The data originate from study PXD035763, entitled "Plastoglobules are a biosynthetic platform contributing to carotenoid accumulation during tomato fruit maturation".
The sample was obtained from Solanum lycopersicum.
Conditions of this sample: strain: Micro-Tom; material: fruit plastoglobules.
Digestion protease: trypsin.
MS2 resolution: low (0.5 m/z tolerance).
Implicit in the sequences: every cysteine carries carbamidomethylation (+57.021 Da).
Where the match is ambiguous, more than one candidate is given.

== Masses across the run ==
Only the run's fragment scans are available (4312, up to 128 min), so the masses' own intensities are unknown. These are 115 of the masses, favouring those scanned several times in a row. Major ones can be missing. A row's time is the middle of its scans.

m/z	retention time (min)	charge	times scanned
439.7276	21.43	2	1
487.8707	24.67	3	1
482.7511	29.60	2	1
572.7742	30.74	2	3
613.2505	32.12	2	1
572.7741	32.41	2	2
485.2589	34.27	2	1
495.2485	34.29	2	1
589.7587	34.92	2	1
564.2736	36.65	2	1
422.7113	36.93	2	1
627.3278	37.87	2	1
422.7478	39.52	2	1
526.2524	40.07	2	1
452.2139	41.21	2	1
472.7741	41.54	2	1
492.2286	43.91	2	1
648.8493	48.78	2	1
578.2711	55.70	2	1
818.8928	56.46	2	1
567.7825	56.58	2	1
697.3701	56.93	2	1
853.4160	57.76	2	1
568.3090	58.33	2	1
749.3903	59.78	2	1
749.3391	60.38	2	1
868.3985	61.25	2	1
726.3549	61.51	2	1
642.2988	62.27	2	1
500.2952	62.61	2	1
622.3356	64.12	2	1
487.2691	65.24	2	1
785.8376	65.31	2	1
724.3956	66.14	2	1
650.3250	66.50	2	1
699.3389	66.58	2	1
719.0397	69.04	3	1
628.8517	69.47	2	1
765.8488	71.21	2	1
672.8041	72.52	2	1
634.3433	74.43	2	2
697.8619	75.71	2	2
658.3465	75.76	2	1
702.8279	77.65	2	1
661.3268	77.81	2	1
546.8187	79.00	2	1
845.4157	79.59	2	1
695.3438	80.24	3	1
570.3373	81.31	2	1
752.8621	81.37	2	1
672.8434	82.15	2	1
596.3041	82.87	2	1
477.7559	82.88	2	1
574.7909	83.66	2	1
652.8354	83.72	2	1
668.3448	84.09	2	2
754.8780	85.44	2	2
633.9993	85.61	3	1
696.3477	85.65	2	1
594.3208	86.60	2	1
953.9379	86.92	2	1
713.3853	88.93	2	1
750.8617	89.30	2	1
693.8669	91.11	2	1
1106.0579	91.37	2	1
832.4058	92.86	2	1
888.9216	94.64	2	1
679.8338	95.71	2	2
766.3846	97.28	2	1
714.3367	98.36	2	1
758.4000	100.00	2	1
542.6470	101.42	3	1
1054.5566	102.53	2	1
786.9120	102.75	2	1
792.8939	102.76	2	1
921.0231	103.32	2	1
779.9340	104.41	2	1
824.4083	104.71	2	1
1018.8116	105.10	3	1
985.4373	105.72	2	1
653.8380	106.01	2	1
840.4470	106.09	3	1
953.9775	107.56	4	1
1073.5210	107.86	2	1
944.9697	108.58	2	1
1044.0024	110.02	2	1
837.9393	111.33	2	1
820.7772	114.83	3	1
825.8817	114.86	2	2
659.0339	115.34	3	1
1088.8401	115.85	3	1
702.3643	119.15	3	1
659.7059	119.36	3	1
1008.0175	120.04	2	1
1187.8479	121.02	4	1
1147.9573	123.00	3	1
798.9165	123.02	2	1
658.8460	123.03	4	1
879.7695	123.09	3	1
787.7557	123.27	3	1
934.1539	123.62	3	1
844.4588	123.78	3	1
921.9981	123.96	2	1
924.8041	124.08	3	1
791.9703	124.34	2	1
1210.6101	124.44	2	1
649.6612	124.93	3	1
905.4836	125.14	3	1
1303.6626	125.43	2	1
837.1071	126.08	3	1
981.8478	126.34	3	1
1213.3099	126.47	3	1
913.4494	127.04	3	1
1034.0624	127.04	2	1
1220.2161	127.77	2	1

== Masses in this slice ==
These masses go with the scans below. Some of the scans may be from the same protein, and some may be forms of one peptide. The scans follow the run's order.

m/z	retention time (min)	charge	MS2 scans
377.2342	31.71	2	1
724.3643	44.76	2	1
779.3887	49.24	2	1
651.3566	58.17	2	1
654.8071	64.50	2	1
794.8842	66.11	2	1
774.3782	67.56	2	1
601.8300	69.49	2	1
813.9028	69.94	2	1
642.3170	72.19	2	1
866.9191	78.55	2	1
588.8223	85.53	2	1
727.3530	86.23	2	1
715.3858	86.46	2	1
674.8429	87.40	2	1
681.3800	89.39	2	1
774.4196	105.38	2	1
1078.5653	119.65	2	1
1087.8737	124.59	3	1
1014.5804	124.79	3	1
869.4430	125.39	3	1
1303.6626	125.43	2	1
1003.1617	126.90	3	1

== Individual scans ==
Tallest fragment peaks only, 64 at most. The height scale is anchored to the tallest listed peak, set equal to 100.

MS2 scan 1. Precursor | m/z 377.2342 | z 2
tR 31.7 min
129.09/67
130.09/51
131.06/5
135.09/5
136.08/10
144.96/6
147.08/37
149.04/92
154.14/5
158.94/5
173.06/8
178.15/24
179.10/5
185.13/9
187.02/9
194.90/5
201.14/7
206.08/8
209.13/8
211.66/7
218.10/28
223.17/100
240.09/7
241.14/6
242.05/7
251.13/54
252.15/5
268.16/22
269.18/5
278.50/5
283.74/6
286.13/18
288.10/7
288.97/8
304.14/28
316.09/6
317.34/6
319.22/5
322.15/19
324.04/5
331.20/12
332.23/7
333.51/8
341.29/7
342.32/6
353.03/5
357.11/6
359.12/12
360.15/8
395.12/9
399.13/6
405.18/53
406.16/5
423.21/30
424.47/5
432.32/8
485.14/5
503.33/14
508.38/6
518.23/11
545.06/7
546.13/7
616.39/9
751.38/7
Proposed sequence: HIATIAK
Estimated confidence: 99%
Source protein: a variant or close relative of NAD(P)H dehydrogenase (quinone) (LOC101245803, A0A3Q7IA99)
Peak identities: y1 = 147.08; y2 = 218.10; y3 = 331.20; y4 = 432.32; y5 = 503.33; y6 = 616.39; b2 = 251.13; b3 = 322.15; b4 = 423.21; y1-H2O = 129.09; y2-NH3 = 201.14; b3-H2O = 304.14; b4-H2O = 405.18; b5-H2O = 518.23; a2 = 223.17; b4-H2O isotope = 406.16

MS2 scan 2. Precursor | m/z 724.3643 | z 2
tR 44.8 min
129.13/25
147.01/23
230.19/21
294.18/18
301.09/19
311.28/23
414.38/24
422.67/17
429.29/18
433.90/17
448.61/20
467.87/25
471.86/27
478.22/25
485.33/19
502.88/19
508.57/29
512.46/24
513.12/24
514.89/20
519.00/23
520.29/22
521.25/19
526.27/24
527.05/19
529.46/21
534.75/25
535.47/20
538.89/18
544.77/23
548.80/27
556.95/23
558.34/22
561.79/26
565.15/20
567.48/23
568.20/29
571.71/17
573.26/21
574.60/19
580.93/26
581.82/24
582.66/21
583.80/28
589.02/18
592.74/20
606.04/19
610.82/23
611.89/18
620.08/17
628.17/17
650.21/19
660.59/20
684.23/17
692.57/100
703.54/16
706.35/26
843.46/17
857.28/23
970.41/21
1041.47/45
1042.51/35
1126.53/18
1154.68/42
Proposed sequence: AQREEENLALM[Oxidation]K
Estimated confidence: 70%
Other possibilities: something unlisted (30%)
Source protein: SLH domain-containing protein (LOC101254456, A0A3Q7FH76), if the peptide is right
Peak identities: y1 = 147.01; y2 = 294.18; y4 = 478.22; b4 = 485.33; b7 = 857.28; b8 = 970.41; b9 = 1041.47; b10 = 1154.68; y1-H2O = 129.13; y5-H2O = 573.26; b9 isotope = 1042.51

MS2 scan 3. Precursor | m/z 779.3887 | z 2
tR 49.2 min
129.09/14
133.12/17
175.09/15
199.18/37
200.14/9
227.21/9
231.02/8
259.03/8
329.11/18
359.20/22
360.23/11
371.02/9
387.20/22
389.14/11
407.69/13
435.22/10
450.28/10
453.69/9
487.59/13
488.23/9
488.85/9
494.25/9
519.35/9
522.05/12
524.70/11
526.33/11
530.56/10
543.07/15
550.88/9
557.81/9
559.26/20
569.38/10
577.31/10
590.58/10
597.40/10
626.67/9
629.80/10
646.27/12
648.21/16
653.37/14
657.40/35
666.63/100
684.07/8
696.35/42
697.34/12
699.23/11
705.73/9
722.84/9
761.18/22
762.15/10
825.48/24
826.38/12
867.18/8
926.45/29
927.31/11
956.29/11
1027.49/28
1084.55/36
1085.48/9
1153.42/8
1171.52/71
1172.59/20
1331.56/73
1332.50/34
Proposed sequence: LICSGTTEHAEAIR
Estimated confidence: 99%
Source protein: Peptide methionine sulfoxide reductase (E4, P54153)
Peak identities: y1 = 175.09; y4 = 488.23; y5 = 559.26; y6 = 696.35; y7 = 825.48; y8 = 926.45; y9 = 1027.49; y10 = 1084.55; y11 = 1171.52; y12 = 1331.56; y12++ = 666.63; y13++ = 722.84; b2 = 227.21; b3 = 387.20; y12-H2O++ = 657.40; a2 = 199.18; y3 or a3 = 359.20; y6 isotope = 697.34; y7 isotope = 826.38; y8 isotope = 927.31; y10 isotope = 1085.48; y11 isotope = 1172.59; y12 isotope = 1332.50

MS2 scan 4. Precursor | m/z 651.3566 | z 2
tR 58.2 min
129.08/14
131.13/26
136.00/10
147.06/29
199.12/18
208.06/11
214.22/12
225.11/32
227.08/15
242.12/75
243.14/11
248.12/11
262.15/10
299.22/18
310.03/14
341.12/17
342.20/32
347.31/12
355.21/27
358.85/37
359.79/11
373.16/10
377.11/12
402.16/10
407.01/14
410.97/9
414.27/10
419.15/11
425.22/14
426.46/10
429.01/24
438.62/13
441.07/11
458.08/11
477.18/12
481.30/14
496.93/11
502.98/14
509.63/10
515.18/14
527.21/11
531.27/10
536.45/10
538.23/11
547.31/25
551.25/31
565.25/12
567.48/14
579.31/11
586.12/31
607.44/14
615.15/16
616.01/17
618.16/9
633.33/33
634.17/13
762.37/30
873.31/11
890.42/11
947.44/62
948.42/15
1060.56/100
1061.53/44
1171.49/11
Proposed sequence: IQLGQGSAAEVTK
Estimated confidence: 99%
Source protein: Oxoglutarate/malate translocator (ACI36, A0A3Q7E7D4)
Peak identities: y1 = 147.06; y2 = 248.12; y3 = 347.31; y5 = 547.31; y8 = 762.37; y9 = 890.42; y10 = 947.44; y11 = 1060.56; b2 = 242.12; b3 = 355.21; y1-H2O = 129.08; b2-NH3 = 225.11; b6-H2O = 579.31; a2 = 214.22; y10 isotope = 948.42; y11 isotope = 1061.53

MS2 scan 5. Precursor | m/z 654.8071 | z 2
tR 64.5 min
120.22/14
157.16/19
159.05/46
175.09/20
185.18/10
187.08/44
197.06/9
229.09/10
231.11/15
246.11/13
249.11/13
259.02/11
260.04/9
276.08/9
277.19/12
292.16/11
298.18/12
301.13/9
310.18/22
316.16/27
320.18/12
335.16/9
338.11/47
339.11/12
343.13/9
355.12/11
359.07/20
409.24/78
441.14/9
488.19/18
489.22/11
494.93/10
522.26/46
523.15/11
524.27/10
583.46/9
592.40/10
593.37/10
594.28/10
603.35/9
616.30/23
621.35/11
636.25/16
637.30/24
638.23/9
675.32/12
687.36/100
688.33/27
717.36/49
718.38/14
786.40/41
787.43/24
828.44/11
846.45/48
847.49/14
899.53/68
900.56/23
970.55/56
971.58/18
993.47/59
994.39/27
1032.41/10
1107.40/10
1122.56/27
Proposed sequence: DAEFETQEIAR
Estimated confidence: 99%
Source protein: SLH domain-containing protein (LOC101254456, A0A3Q7FH76)
Peak identities: y1 = 175.09; y2 = 246.11; y4 = 488.19; y5 = 616.30; y6 = 717.36; y7 = 846.45; y8 = 993.47; y9 = 1122.56; b2 = 187.08; b3 = 316.16; y1-H2O = 157.16; y2-NH3 = 229.09; y7-H2O = 828.44; b6-H2O = 675.32; a2 = 159.05; y3 or y6++ = 359.07; y6 isotope = 718.38; y7 isotope = 847.49; y8 isotope = 994.39

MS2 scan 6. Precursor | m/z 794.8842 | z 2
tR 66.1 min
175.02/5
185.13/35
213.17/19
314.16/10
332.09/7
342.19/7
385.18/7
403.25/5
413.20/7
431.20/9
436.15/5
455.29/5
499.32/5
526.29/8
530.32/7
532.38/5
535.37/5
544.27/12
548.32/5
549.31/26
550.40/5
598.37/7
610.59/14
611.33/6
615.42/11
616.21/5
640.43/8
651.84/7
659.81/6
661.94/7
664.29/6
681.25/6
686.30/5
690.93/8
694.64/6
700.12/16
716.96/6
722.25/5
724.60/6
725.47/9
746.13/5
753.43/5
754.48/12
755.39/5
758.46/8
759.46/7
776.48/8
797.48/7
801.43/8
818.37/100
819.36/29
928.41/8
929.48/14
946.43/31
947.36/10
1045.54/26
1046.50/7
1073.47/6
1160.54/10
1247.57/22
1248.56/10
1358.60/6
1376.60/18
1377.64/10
Proposed sequence: VIESDVQPGDLCTR
Estimated confidence: 99%
Source protein: SLH domain-containing protein (LOC101254456, A0A3Q7FH76)
Peak identities: y1 = 175.02; y3 = 436.15; y4 = 549.31; y5 = 664.29; y7 = 818.37; y8 = 946.43; y9 = 1045.54; y10 = 1160.54; y11 = 1247.57; y12 = 1376.60; b2 = 213.17; b3 = 342.19; b5 = 544.27; y7-NH3 = 801.43; y8-H2O = 928.41; y8-NH3 = 929.48; y12-H2O = 1358.60; b5-H2O = 526.29; b7-H2O = 753.43; a2 = 185.13; a3 = 314.16; a6 or y11-H2O++ = 615.42; y4 isotope = 550.40; y7 isotope = 819.36; y8 isotope = 947.36; y9 isotope = 1046.50; y11 isotope = 1248.56; y12 isotope = 1377.64

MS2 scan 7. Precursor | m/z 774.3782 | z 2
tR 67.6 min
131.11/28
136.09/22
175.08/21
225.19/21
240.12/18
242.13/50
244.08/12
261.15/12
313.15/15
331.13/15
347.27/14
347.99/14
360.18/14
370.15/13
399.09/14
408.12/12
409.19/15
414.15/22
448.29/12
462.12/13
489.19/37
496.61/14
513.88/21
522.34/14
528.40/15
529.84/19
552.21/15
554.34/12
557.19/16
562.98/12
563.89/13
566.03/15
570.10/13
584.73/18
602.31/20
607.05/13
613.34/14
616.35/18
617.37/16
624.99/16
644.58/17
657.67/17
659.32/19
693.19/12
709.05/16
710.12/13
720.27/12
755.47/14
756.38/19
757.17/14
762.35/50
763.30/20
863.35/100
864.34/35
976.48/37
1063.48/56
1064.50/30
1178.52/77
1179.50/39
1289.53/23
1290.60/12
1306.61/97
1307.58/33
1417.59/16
Proposed sequence: LQQDSITCIENAR
Estimated confidence: 99%
Source protein: Histidine decarboxylase (LOC101248029, A0A3Q7IJX7)
Peak identities: y1 = 175.08; y3 = 360.18; y4 = 489.19; y5 = 602.31; y6 = 762.35; y7 = 863.35; y8 = 976.48; y9 = 1063.48; y10 = 1178.52; y11 = 1306.61; b2 = 242.13; b3 = 370.15; y11-NH3 = 1289.53; y12-NH3 = 1417.59; b2-NH3 = 225.19; y6 isotope = 763.30; y7 isotope = 864.34; y9 isotope = 1064.50; y10 isotope = 1179.50; y11-NH3 isotope = 1290.60; y11 isotope = 1307.58

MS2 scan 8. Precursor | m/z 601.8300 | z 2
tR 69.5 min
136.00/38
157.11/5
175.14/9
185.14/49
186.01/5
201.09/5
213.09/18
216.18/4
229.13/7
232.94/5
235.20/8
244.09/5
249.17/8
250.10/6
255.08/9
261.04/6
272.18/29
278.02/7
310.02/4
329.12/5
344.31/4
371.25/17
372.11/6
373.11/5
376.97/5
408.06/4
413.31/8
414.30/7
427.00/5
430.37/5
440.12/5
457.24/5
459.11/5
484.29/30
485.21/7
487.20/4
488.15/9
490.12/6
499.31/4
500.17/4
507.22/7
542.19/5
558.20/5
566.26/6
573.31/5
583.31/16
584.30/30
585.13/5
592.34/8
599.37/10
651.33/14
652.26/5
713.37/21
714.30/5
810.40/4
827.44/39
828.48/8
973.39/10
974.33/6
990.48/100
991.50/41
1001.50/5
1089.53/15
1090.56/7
Proposed sequence: IVYNNDIVPR
Estimated confidence: 99%
Source protein: Fungal lipase-type domain-containing protein (A0A3Q7JBG6)
Peak identities: y1 = 175.14; y2 = 272.18; y3 = 371.25; y4 = 484.29; y5 = 599.37; y6 = 713.37; y7 = 827.44; y8 = 990.48; y9 = 1089.53; b2 = 213.09; b4 = 490.12; y1-H2O = 157.11; y2-NH3 = 255.08; y7-NH3 = 810.40; y8-NH3 = 973.39; a2 = 185.14; imm(Y) = 136.00; y3 isotope = 372.11; y4 isotope = 485.21; y6 isotope = 714.30; y7 isotope = 828.48; y8-NH3 isotope = 974.33; y8 isotope = 991.50; y9 isotope = 1090.56

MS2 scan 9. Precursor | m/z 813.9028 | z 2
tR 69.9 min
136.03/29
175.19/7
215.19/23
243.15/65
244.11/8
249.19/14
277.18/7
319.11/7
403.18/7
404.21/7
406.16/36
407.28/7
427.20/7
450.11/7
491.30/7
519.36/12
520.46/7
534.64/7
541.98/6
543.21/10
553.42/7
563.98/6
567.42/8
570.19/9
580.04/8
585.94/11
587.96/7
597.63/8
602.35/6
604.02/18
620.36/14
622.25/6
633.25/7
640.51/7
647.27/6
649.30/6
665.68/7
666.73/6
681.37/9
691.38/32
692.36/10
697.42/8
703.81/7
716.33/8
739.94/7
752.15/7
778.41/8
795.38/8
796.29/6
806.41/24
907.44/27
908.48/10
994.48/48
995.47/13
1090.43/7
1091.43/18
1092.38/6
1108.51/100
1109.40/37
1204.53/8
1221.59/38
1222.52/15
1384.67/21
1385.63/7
Proposed sequence: IEYINSTDATISGSR
Estimated confidence: 99%
Source protein: Histidine decarboxylase (LOC101248029, A0A3Q7IJX7)
Peak identities: y1 = 175.19; y3 = 319.11; y6 = 620.36; y7 = 691.38; y8 = 806.41; y9 = 907.44; y10 = 994.48; y11 = 1108.51; y12 = 1221.59; y13 = 1384.67; b2 = 243.15; b5 = 633.25; a2 = 215.19; a4 = 491.30; y4 or b3 = 406.16; y5 or b4 = 519.36; b10-NH3 or y11-NH3 = 1091.43; b11-NH3 or y12-NH3 = 1204.53; imm(Y) = 136.03; y9 isotope = 908.48; y10 isotope = 995.47; y11 isotope = 1109.40; y12 isotope = 1222.52; y13 isotope = 1385.63

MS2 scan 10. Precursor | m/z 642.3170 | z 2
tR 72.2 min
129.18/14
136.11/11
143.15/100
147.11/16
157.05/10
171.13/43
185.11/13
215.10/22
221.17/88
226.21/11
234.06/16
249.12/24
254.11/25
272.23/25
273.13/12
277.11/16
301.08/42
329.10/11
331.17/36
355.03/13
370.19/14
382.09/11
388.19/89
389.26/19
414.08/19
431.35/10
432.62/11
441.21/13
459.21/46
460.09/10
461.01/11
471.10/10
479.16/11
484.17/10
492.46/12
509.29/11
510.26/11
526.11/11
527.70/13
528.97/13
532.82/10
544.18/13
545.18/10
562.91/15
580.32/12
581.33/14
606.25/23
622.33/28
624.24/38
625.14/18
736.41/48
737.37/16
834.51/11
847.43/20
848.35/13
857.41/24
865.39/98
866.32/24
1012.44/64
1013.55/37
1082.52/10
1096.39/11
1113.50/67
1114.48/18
Proposed sequence: GITFENYAGPSK
Estimated confidence: 99%
Source protein: Pectinesterase (LOC101260941, A0A3Q7GS13)
Peak identities: y1 = 147.11; y2 = 234.06; y3 = 331.17; y4 = 388.19; y5 = 459.21; y6 = 622.33; y7 = 736.41; y8 = 865.39; y9 = 1012.44; y10 = 1113.50; b2 = 171.13; b3 = 272.23; y1-H2O = 129.18; y4-H2O = 370.19; y5-H2O = 441.21; b3-H2O = 254.11; a2 = 143.15; imm(Y) = 136.11; y4 isotope = 389.26; y5 isotope = 460.09; y7 isotope = 737.37; y8 isotope = 866.32; y9 isotope = 1013.55; y10 isotope = 1114.48

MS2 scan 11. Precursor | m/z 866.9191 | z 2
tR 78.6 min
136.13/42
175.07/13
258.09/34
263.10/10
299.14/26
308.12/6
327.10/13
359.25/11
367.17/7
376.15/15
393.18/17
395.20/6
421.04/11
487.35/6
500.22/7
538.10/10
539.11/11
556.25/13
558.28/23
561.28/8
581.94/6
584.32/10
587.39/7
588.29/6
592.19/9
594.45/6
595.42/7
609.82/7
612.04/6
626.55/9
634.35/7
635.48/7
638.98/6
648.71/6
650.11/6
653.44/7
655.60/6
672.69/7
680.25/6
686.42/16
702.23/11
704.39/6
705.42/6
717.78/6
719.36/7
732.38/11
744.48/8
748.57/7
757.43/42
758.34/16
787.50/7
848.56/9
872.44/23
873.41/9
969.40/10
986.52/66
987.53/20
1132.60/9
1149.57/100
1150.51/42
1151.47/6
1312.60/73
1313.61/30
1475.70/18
Proposed sequence: SGIYYYNDAQAQLAR
Estimated confidence: 99%
Source protein: Peptide methionine sulfoxide reductase (E4, P54153)
Peak identities: y1 = 175.07; y3 = 359.25; y4 = 487.35; y5 = 558.28; y6 = 686.42; y7 = 757.43; y8 = 872.44; y9 = 986.52; y10 = 1149.57; y11 = 1312.60; y12 = 1475.70; b3 = 258.09; b5 = 584.32; y9-NH3 = 969.40; y10-NH3 = 1132.60; a4 = 393.18; a5 = 556.25; a6 = 719.36; imm(Y) = 136.13; y7 isotope = 758.34; y8 isotope = 873.41; y9 isotope = 987.53; y10 isotope = 1150.51; y11 isotope = 1313.61

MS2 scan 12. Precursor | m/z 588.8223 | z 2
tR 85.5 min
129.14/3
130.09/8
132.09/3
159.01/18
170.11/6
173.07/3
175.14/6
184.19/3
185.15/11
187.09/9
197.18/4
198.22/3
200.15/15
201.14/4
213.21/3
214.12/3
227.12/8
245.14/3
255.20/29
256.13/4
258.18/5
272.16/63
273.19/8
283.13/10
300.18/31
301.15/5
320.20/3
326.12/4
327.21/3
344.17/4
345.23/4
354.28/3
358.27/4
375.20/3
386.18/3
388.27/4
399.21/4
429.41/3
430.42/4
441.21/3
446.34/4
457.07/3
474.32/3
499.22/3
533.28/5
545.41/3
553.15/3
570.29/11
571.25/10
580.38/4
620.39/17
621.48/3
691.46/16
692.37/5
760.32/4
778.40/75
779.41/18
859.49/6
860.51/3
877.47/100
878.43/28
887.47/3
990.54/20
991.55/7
Proposed sequence: WLVSASSALSR
Estimated confidence: 99%
Source protein: SLH domain-containing protein (LOC101254456, A0A3Q7FH76)
Peak identities: y1 = 175.14; y3 = 375.20; y4 = 446.34; y5 = 533.28; y6 = 620.39; y7 = 691.46; y8 = 778.40; y9 = 877.47; y10 = 990.54; b2 = 300.18; b3 = 399.21; y2-NH3 = 245.14; y3-NH3 = 358.27; y8-H2O = 760.32; y9-H2O = 859.49; b2-NH3 = 283.13; a2 = 272.16; a9 = 887.47; y6 isotope = 621.48; y7 isotope = 692.37; y8 isotope = 779.41; y9 isotope = 878.43; y10 isotope = 991.55

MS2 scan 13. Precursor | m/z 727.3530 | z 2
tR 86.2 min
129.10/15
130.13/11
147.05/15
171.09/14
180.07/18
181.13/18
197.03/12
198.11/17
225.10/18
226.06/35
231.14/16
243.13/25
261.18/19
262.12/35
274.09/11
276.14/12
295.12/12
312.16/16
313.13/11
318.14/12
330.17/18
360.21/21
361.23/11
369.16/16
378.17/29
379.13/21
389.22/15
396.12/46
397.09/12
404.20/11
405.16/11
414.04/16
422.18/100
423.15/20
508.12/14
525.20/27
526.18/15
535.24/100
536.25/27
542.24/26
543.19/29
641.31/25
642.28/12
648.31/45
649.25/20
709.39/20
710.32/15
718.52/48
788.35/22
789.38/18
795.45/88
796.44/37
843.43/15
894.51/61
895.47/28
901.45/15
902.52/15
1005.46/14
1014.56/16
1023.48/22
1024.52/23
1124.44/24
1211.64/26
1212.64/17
Proposed sequence: QNSTEVFILCDK
Estimated confidence: 99%
Source protein: Fungal lipase-type domain-containing protein (A0A3Q7JBG6)
Peak identities: y1 = 147.05; y2 = 262.12; y3 = 422.18; y4 = 535.24; y5 = 648.31; y6 = 795.45; y7 = 894.51; y8 = 1023.48; y9 = 1124.44; y10 = 1211.64; b2 = 243.13; b3 = 330.17; y1-H2O = 129.10; y3-H2O = 404.20; y8-H2O = 1005.46; b2-H2O = 225.10; b2-NH3 = 226.06; b3-H2O = 312.16; b5-H2O = 542.24; b5-NH3 = 543.19; b6-H2O = 641.31; b7-H2O = 788.35; b8-H2O = 901.45; b9-H2O = 1014.56; precursor-H2O++ = 718.52; y3 isotope = 423.15; y4 isotope = 536.25; y5 isotope = 649.25; y6 isotope = 796.44; y7 isotope = 895.47; y10 isotope = 1212.64

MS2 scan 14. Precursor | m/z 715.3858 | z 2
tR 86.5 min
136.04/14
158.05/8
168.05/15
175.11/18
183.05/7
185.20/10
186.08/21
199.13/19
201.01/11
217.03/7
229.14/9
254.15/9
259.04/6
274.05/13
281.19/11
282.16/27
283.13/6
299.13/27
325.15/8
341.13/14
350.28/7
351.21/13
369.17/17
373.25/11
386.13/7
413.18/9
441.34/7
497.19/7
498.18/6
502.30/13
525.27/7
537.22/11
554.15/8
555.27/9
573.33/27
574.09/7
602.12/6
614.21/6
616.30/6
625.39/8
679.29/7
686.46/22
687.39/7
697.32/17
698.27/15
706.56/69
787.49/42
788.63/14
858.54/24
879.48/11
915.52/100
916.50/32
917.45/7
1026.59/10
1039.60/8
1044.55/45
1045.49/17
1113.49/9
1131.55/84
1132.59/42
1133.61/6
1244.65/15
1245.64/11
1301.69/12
Proposed sequence: QGLSEGATLAEVVR
Estimated confidence: 99%
Source protein: Malic enzyme (LOC101246159, A0A3Q7HIS1)
Peak identities: y1 = 175.11; y2 = 274.05; y3 = 373.25; y4 = 502.30; y5 = 573.33; y6 = 686.46; y7 = 787.49; y8 = 858.54; y9 = 915.52; y10 = 1044.55; y11 = 1131.55; y12 = 1244.65; y13 = 1301.69; b2 = 186.08; b3 = 299.13; b4 = 386.13; y10-H2O = 1026.59; y11-H2O = 1113.49; b2-H2O = 168.05; b3-H2O = 281.19; b3-NH3 = 282.16; b4-NH3 = 369.17; b5-H2O = 497.19; b6-H2O = 554.15; b7-H2O = 625.39; b11-H2O = 1039.60; a2 or y1-NH3 = 158.05; b6-NH3 or y5-H2O = 555.27; precursor-H2O++ = 706.56; y6 isotope = 687.39; y7 isotope = 788.63; y9 isotope = 916.50; y10 isotope = 1045.49; y11 isotope = 1132.59; y12 isotope = 1245.64

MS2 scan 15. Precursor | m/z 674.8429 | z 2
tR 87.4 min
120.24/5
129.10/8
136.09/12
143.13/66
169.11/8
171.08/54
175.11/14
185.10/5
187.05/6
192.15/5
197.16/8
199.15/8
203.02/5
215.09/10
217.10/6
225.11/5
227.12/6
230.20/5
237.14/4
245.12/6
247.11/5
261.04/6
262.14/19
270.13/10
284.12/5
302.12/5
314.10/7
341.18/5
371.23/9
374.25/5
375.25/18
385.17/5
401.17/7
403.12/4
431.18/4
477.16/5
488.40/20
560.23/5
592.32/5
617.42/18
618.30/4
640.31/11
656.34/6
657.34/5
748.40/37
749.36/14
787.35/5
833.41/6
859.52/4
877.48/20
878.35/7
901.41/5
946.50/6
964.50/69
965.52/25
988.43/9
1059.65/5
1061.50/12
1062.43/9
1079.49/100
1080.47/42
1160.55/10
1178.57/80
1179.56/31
Proposed sequence: AVVDSEMEILSR
Estimated confidence: 99%
Source protein: SLH domain-containing protein (LOC101254456, A0A3Q7FH76)
Peak identities: y1 = 175.11; y2 = 262.14; y3 = 375.25; y4 = 488.40; y5 = 617.42; y6 = 748.40; y7 = 877.48; y8 = 964.50; y9 = 1079.49; y10 = 1178.57; b2 = 171.08; b3 = 270.13; b4 = 385.17; y2-NH3 = 245.12; y7-H2O = 859.52; y9-H2O = 1061.50; y10-H2O = 1160.55; a2 = 143.13; a8 = 833.41; y5 isotope = 618.30; y6 isotope = 749.36; y7 isotope = 878.35; y8 isotope = 965.52; y9 isotope = 1080.47; y10 isotope = 1179.56

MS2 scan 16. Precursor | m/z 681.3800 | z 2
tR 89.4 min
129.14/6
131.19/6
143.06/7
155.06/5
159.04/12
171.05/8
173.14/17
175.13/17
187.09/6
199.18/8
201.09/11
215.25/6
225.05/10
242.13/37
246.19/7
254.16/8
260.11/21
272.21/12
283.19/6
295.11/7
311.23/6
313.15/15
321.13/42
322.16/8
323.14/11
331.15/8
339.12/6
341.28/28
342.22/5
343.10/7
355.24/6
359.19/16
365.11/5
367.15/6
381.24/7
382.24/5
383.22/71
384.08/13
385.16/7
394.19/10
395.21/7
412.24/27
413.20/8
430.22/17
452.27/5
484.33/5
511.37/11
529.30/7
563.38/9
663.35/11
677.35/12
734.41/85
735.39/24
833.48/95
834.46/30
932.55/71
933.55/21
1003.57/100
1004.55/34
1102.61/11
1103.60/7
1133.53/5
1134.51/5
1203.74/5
Proposed sequence: SATVAVVGNGFLAR
Estimated confidence: 99%
Source protein: Pectinesterase (LOC101260941, A0A3Q7GS13)
Peak identities: y1 = 175.13; y2 = 246.19; y5 = 563.38; y6 = 677.35; y7 = 734.41; y8 = 833.48; y9 = 932.55; y10 = 1003.57; y11 = 1102.61; y12 = 1203.74; b2 = 159.04; b3 = 260.11; b5 = 430.22; b6 = 529.30; b3-H2O = 242.13; b5-H2O = 412.24; b6-H2O = 511.37; a2 = 131.19; a4 = 331.15; y3-H2O or b4-H2O = 341.28; b4 or y3 = 359.19; y7 isotope = 735.39; y8 isotope = 834.46; y9 isotope = 933.55; y10 isotope = 1004.55; y11 isotope = 1103.60

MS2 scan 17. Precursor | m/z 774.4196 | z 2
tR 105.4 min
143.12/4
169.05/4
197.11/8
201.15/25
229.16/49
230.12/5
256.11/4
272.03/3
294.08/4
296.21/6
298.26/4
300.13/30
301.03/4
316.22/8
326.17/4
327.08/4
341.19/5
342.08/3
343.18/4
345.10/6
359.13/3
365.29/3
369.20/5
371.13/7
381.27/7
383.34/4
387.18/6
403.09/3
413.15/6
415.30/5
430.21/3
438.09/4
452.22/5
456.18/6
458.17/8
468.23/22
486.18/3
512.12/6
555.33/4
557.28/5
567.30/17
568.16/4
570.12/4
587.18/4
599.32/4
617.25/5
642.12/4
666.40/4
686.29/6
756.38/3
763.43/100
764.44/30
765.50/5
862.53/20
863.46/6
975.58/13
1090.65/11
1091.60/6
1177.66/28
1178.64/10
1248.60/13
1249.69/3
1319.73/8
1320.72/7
Proposed sequence: VEAASDLVPVVSSFK
Estimated confidence: 99%
Source protein: Pectinesterase (LOC101260941, A0A3Q7GS13)
Peak identities: y2 = 294.08; y3 = 381.27; y4 = 468.23; y5 = 567.30; y6 = 666.40; y7 = 763.43; y8 = 862.53; y9 = 975.58; y10 = 1090.65; y11 = 1177.66; y12 = 1248.60; y13 = 1319.73; b2 = 229.16; b3 = 300.13; b4 = 371.13; b5 = 458.17; b7 = 686.29; b6-H2O = 555.33; a2 = 201.15; a4 = 343.18; a5 = 430.21; y5 isotope = 568.16; y7 isotope = 764.44; y8 isotope = 863.46; y10 isotope = 1091.60; y11 isotope = 1178.64; y12 isotope = 1249.69; y13 isotope = 1320.72

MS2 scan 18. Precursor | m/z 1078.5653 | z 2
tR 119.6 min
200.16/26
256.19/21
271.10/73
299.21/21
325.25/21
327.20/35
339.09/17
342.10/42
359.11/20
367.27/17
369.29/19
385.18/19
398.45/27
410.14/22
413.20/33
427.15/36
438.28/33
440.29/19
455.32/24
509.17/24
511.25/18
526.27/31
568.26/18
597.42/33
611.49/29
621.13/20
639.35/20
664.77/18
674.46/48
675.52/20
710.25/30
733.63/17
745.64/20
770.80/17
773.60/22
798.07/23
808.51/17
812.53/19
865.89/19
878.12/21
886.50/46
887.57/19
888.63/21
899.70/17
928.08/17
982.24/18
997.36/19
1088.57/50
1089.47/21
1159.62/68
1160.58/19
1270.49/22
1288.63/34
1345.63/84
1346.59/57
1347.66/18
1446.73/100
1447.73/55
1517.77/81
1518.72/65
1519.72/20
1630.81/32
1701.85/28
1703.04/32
Proposed sequence: AQAAIALATGEASDIVGEELAR
Estimated confidence: 99%
Source protein: SLH domain-containing protein (LOC101254456, A0A3Q7FH76)
Peak identities: y3 = 359.11; y6 = 674.46; y7 = 773.60; y8 = 886.50; y10 = 1088.57; y11 = 1159.62; y12 = 1288.63; y13 = 1345.63; y14 = 1446.73; y15 = 1517.77; y16 = 1630.81; y17 = 1701.85; b2 = 200.16; b3 = 271.10; b4 = 342.10; b5 = 455.32; b6 = 526.27; b7 = 639.35; b4-NH3 = 325.25; b5-NH3 = 438.28; b6-NH3 = 509.17; y6 isotope = 675.52; y8 isotope = 887.57; y10 isotope = 1089.47; y11 isotope = 1160.58; y13 isotope = 1346.59; y14 isotope = 1447.73; y15 isotope = 1518.72; y17 isotope = 1703.04

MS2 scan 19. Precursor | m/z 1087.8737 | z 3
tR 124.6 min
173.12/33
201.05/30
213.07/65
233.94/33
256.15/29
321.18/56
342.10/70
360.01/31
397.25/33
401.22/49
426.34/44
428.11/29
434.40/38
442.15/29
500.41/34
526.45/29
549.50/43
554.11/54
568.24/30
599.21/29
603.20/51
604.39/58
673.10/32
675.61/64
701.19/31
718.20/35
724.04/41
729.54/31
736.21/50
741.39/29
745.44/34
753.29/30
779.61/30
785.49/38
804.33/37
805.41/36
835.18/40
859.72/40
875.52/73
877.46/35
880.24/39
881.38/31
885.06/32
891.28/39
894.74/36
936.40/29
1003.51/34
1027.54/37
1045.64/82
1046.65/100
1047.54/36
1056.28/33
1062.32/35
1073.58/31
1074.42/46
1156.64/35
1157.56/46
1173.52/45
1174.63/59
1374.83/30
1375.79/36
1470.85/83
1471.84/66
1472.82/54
Proposed sequence: VTDLAFDDITPEDPDFPSIQGLAEAGLLSSK
Estimated confidence: 90%
Source protein: SLH domain-containing protein (LOC101254456, A0A3Q7FH76)
Peak identities: y3 = 321.18; y4 = 434.40; y6 = 604.39; y8 = 804.33; y9 = 875.52; y11 = 1045.64; y15 = 1470.85; y15++ = 736.21; b2 = 201.05; b5 = 500.41; b8 = 877.46; b10-H2O = 1073.58; a2 = 173.12; b17-H2O++ or b17-NH3++ = 936.40; y15 isotope = 1471.84

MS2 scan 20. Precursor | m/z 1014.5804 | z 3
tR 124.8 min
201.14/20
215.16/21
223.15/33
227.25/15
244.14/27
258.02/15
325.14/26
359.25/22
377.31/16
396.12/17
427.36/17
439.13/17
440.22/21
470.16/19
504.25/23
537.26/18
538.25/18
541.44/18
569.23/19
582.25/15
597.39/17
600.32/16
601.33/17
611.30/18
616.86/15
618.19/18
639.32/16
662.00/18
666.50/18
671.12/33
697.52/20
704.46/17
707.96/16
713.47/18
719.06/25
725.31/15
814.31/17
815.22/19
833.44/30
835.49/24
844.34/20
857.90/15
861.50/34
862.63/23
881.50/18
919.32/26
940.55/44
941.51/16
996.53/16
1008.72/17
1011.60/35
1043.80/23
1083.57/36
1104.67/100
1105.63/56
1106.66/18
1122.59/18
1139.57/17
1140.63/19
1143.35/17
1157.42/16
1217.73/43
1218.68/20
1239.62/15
Proposed sequence: NDEELGKLLAGVTIASGGVLPNINPVLLPK
Estimated confidence: 90%
Source protein: Histone H2A.1 (P25469)
Peak identities: y2 = 244.14; y6 = 666.50; y10 = 1104.67; y11 = 1217.73; b3 = 359.25; b5 = 601.33; b10 = 1083.57; b11 = 1140.63; b12 = 1239.62; b13++ = 671.12; b4-H2O = 470.16; b8-H2O = 881.50; b11-H2O or b23-H2O++ = 1122.59; precursor-H2O+++ = 1008.72; y10 isotope = 1105.63; y11 isotope = 1218.68

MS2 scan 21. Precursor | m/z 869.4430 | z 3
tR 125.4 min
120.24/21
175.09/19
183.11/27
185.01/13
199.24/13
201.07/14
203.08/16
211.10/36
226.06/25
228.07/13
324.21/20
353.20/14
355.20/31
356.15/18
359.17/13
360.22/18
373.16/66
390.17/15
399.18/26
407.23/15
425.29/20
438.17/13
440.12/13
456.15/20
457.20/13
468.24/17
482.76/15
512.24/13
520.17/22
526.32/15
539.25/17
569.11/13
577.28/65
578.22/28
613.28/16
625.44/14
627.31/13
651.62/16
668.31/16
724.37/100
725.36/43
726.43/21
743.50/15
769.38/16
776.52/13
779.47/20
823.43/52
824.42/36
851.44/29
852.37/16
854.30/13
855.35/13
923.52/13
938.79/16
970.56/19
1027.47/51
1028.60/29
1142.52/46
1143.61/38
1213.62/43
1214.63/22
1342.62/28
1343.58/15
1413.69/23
Proposed sequence: SDVPIITPQELAEADGFVFGFPTR
Estimated confidence: 99%
Source protein: NAD(P)H dehydrogenase (quinone) (LOC101245803, A0A3Q7IA99)
Peak identities: y1 = 175.09; y3 = 373.16; y4 = 520.17; y5 = 577.28; y6 = 724.37; y8 = 970.56; y9 = 1027.47; y10 = 1142.52; y11 = 1213.62; y12 = 1342.62; y13 = 1413.69; b2 = 203.08; b4 = 399.18; b5 = 512.24; b6 = 625.44; y3-H2O = 355.20; b2-H2O = 185.01; a9 = 923.52; y7 or b8 = 823.43; y5 isotope = 578.22; y6 isotope = 725.36; y9 isotope = 1028.60; y10 isotope = 1143.61; y11 isotope = 1214.63; y12 isotope = 1343.58

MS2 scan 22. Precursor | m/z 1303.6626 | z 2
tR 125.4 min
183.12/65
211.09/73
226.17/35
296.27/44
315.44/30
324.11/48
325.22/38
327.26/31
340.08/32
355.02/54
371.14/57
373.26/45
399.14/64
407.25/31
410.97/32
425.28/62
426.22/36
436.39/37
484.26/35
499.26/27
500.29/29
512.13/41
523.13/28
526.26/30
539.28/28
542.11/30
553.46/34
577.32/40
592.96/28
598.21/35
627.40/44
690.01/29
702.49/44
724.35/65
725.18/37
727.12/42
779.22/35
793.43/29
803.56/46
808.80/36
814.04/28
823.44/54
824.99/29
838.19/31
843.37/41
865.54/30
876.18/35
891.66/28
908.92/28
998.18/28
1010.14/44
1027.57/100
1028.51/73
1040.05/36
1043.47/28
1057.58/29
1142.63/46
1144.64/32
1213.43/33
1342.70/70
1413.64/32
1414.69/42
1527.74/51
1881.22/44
Same neutral mass as scan 21, at another charge and at about the same time. The peaks in common include that scan's b4, y3, y5, y6, y9, y10, y12 and y13.
Proposed sequence: SDVPIITPQELAEADGFVFGFPTR
Estimated confidence: 99%
Source protein: NAD(P)H dehydrogenase (quinone) (LOC101245803, A0A3Q7IA99)
Peak identities: y3 = 373.26; y5 = 577.32; y6 = 724.35; y9 = 1027.57; y10 = 1142.63; y12 = 1342.70; y13 = 1413.64; b4 = 399.14; a5 = 484.26; y7 or b8 = 823.44; y6 isotope = 725.18; y9 isotope = 1028.51

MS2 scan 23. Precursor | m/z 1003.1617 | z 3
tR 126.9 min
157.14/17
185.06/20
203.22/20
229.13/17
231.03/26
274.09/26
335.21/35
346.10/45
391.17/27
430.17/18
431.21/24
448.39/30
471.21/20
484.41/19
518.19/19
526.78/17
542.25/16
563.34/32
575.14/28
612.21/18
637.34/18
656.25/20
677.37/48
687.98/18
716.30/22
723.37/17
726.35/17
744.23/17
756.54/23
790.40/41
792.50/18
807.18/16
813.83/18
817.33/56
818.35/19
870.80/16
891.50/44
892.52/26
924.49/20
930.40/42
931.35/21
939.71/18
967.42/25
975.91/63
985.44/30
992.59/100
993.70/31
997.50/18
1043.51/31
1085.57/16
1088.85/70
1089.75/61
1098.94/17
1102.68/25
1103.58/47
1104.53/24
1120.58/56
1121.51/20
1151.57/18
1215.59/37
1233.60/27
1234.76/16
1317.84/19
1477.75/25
Proposed sequence: ALDDCIELLGDTTIDELQTTLNDLSTK
Estimated confidence: 99%
Source protein: Pectinesterase (LOC101260941, A0A3Q7GS13)
Peak identities: y3 = 335.21; y4 = 448.39; y5 = 563.34; y6 = 677.37; y7 = 790.40; y8 = 891.50; y9 = 992.59; y10 = 1120.58; y11 = 1233.60; y13 = 1477.75; b2 = 185.06; b5 = 575.14; b7 = 817.33; b8 = 930.40; b9 = 1043.51; b11 = 1215.59; y4-NH3 = 431.21; y10-H2O = 1102.68; y10-NH3 = 1103.58; y21-H2O++ = 1151.57; a2 = 157.14; precursor-H2O+++ = 997.50; b7 isotope = 818.35; y8 isotope = 892.52; b8 isotope = 931.35; y9 isotope = 993.70; y10-NH3 isotope = 1104.53; y10 isotope = 1121.51; y11 isotope = 1234.76

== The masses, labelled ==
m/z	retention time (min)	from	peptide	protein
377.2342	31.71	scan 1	HIATIAK	a variant or close relative of NAD(P)H dehydrogenase (quinone) (A0A3Q7IA99)
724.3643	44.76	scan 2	AQREEENLALM[Oxidation]K (uncertain)	SLH domain-containing protein (A0A3Q7FH76), if the peptide is right
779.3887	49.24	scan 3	LICSGTTEHAEAIR	E4
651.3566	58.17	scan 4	IQLGQGSAAEVTK	ACI36
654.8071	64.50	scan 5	DAEFETQEIAR	SLH domain-containing protein (A0A3Q7FH76)
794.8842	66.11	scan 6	VIESDVQPGDLCTR	SLH domain-containing protein (A0A3Q7FH76)
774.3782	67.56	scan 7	LQQDSITCIENAR	Histidine decarboxylase (A0A3Q7IJX7)
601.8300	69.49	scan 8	IVYNNDIVPR	Fungal lipase-type domain-containing protein (A0A3Q7JBG6)
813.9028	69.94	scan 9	IEYINSTDATISGSR	Histidine decarboxylase (A0A3Q7IJX7)
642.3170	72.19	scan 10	GITFENYAGPSK	Pectinesterase (A0A3Q7GS13)
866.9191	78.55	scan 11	SGIYYYNDAQAQLAR	E4
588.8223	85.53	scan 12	WLVSASSALSR	SLH domain-containing protein (A0A3Q7FH76)
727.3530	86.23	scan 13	QNSTEVFILCDK	Fungal lipase-type domain-containing protein (A0A3Q7JBG6)
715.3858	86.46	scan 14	QGLSEGATLAEVVR	Malic enzyme (A0A3Q7HIS1)
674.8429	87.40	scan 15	AVVDSEMEILSR	SLH domain-containing protein (A0A3Q7FH76)
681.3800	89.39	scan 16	SATVAVVGNGFLAR	Pectinesterase (A0A3Q7GS13)
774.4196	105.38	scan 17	VEAASDLVPVVSSFK	Pectinesterase (A0A3Q7GS13)
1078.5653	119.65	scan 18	AQAAIALATGEASDIVGEELAR	SLH domain-containing protein (A0A3Q7FH76)
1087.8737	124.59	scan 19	VTDLAFDDITPEDPDFPSIQGLAEAGLLSSK	SLH domain-containing protein (A0A3Q7FH76)
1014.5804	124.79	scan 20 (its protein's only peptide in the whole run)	NDEELGKLLAGVTIASGGVLPNINPVLLPK	Histone H2A.1 (P25469) (rests on one peptide)
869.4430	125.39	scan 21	SDVPIITPQELAEADGFVFGFPTR	NAD(P)H dehydrogenase (quinone) (A0A3Q7IA99)
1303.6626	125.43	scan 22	SDVPIITPQELAEADGFVFGFPTR	NAD(P)H dehydrogenase (quinone) (A0A3Q7IA99)
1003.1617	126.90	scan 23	ALDDCIELLGDTTIDELQTTLNDLSTK	Pectinesterase (A0A3Q7GS13)

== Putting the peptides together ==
- Scans 1, 21 and 22: 2 peptides of NAD(P)H dehydrogenase (quinone) (LOC101245803, A0A3Q7IA99) or of its close relatives.
- Scans 3 and 11: 2 peptides of Peptide methionine sulfoxide reductase (E4, P54153). These scans cover residues 70-83 and 122-136 of its 196 residues.
- Scans 5, 6, 12, 15, 18 and 19: 6 peptides of SLH domain-containing protein (LOC101254456, A0A3Q7FH76). These scans cover residues 443-456, 462-472, 487-517, 618-639, 712-723 and 755-765 of its 943 residues. Scan 2 may belong here too.
- Scans 7 and 9: 2 peptides of Histidine decarboxylase (LOC101248029, A0A3Q7IJX7). These scans cover residues 297-311 and 331-343 of its 444 residues.
- Scans 8 and 13: 2 peptides of Fungal lipase-type domain-containing protein (A0A3Q7JBG6). These scans cover residues 229-240 and 404-413 of its 526 residues.
- Scans 10, 16, 17 and 23: 4 peptides of Pectinesterase (LOC101260941, A0A3Q7GS13). These scans cover residues 113-139, 328-353 and 448-462 of its 564 residues.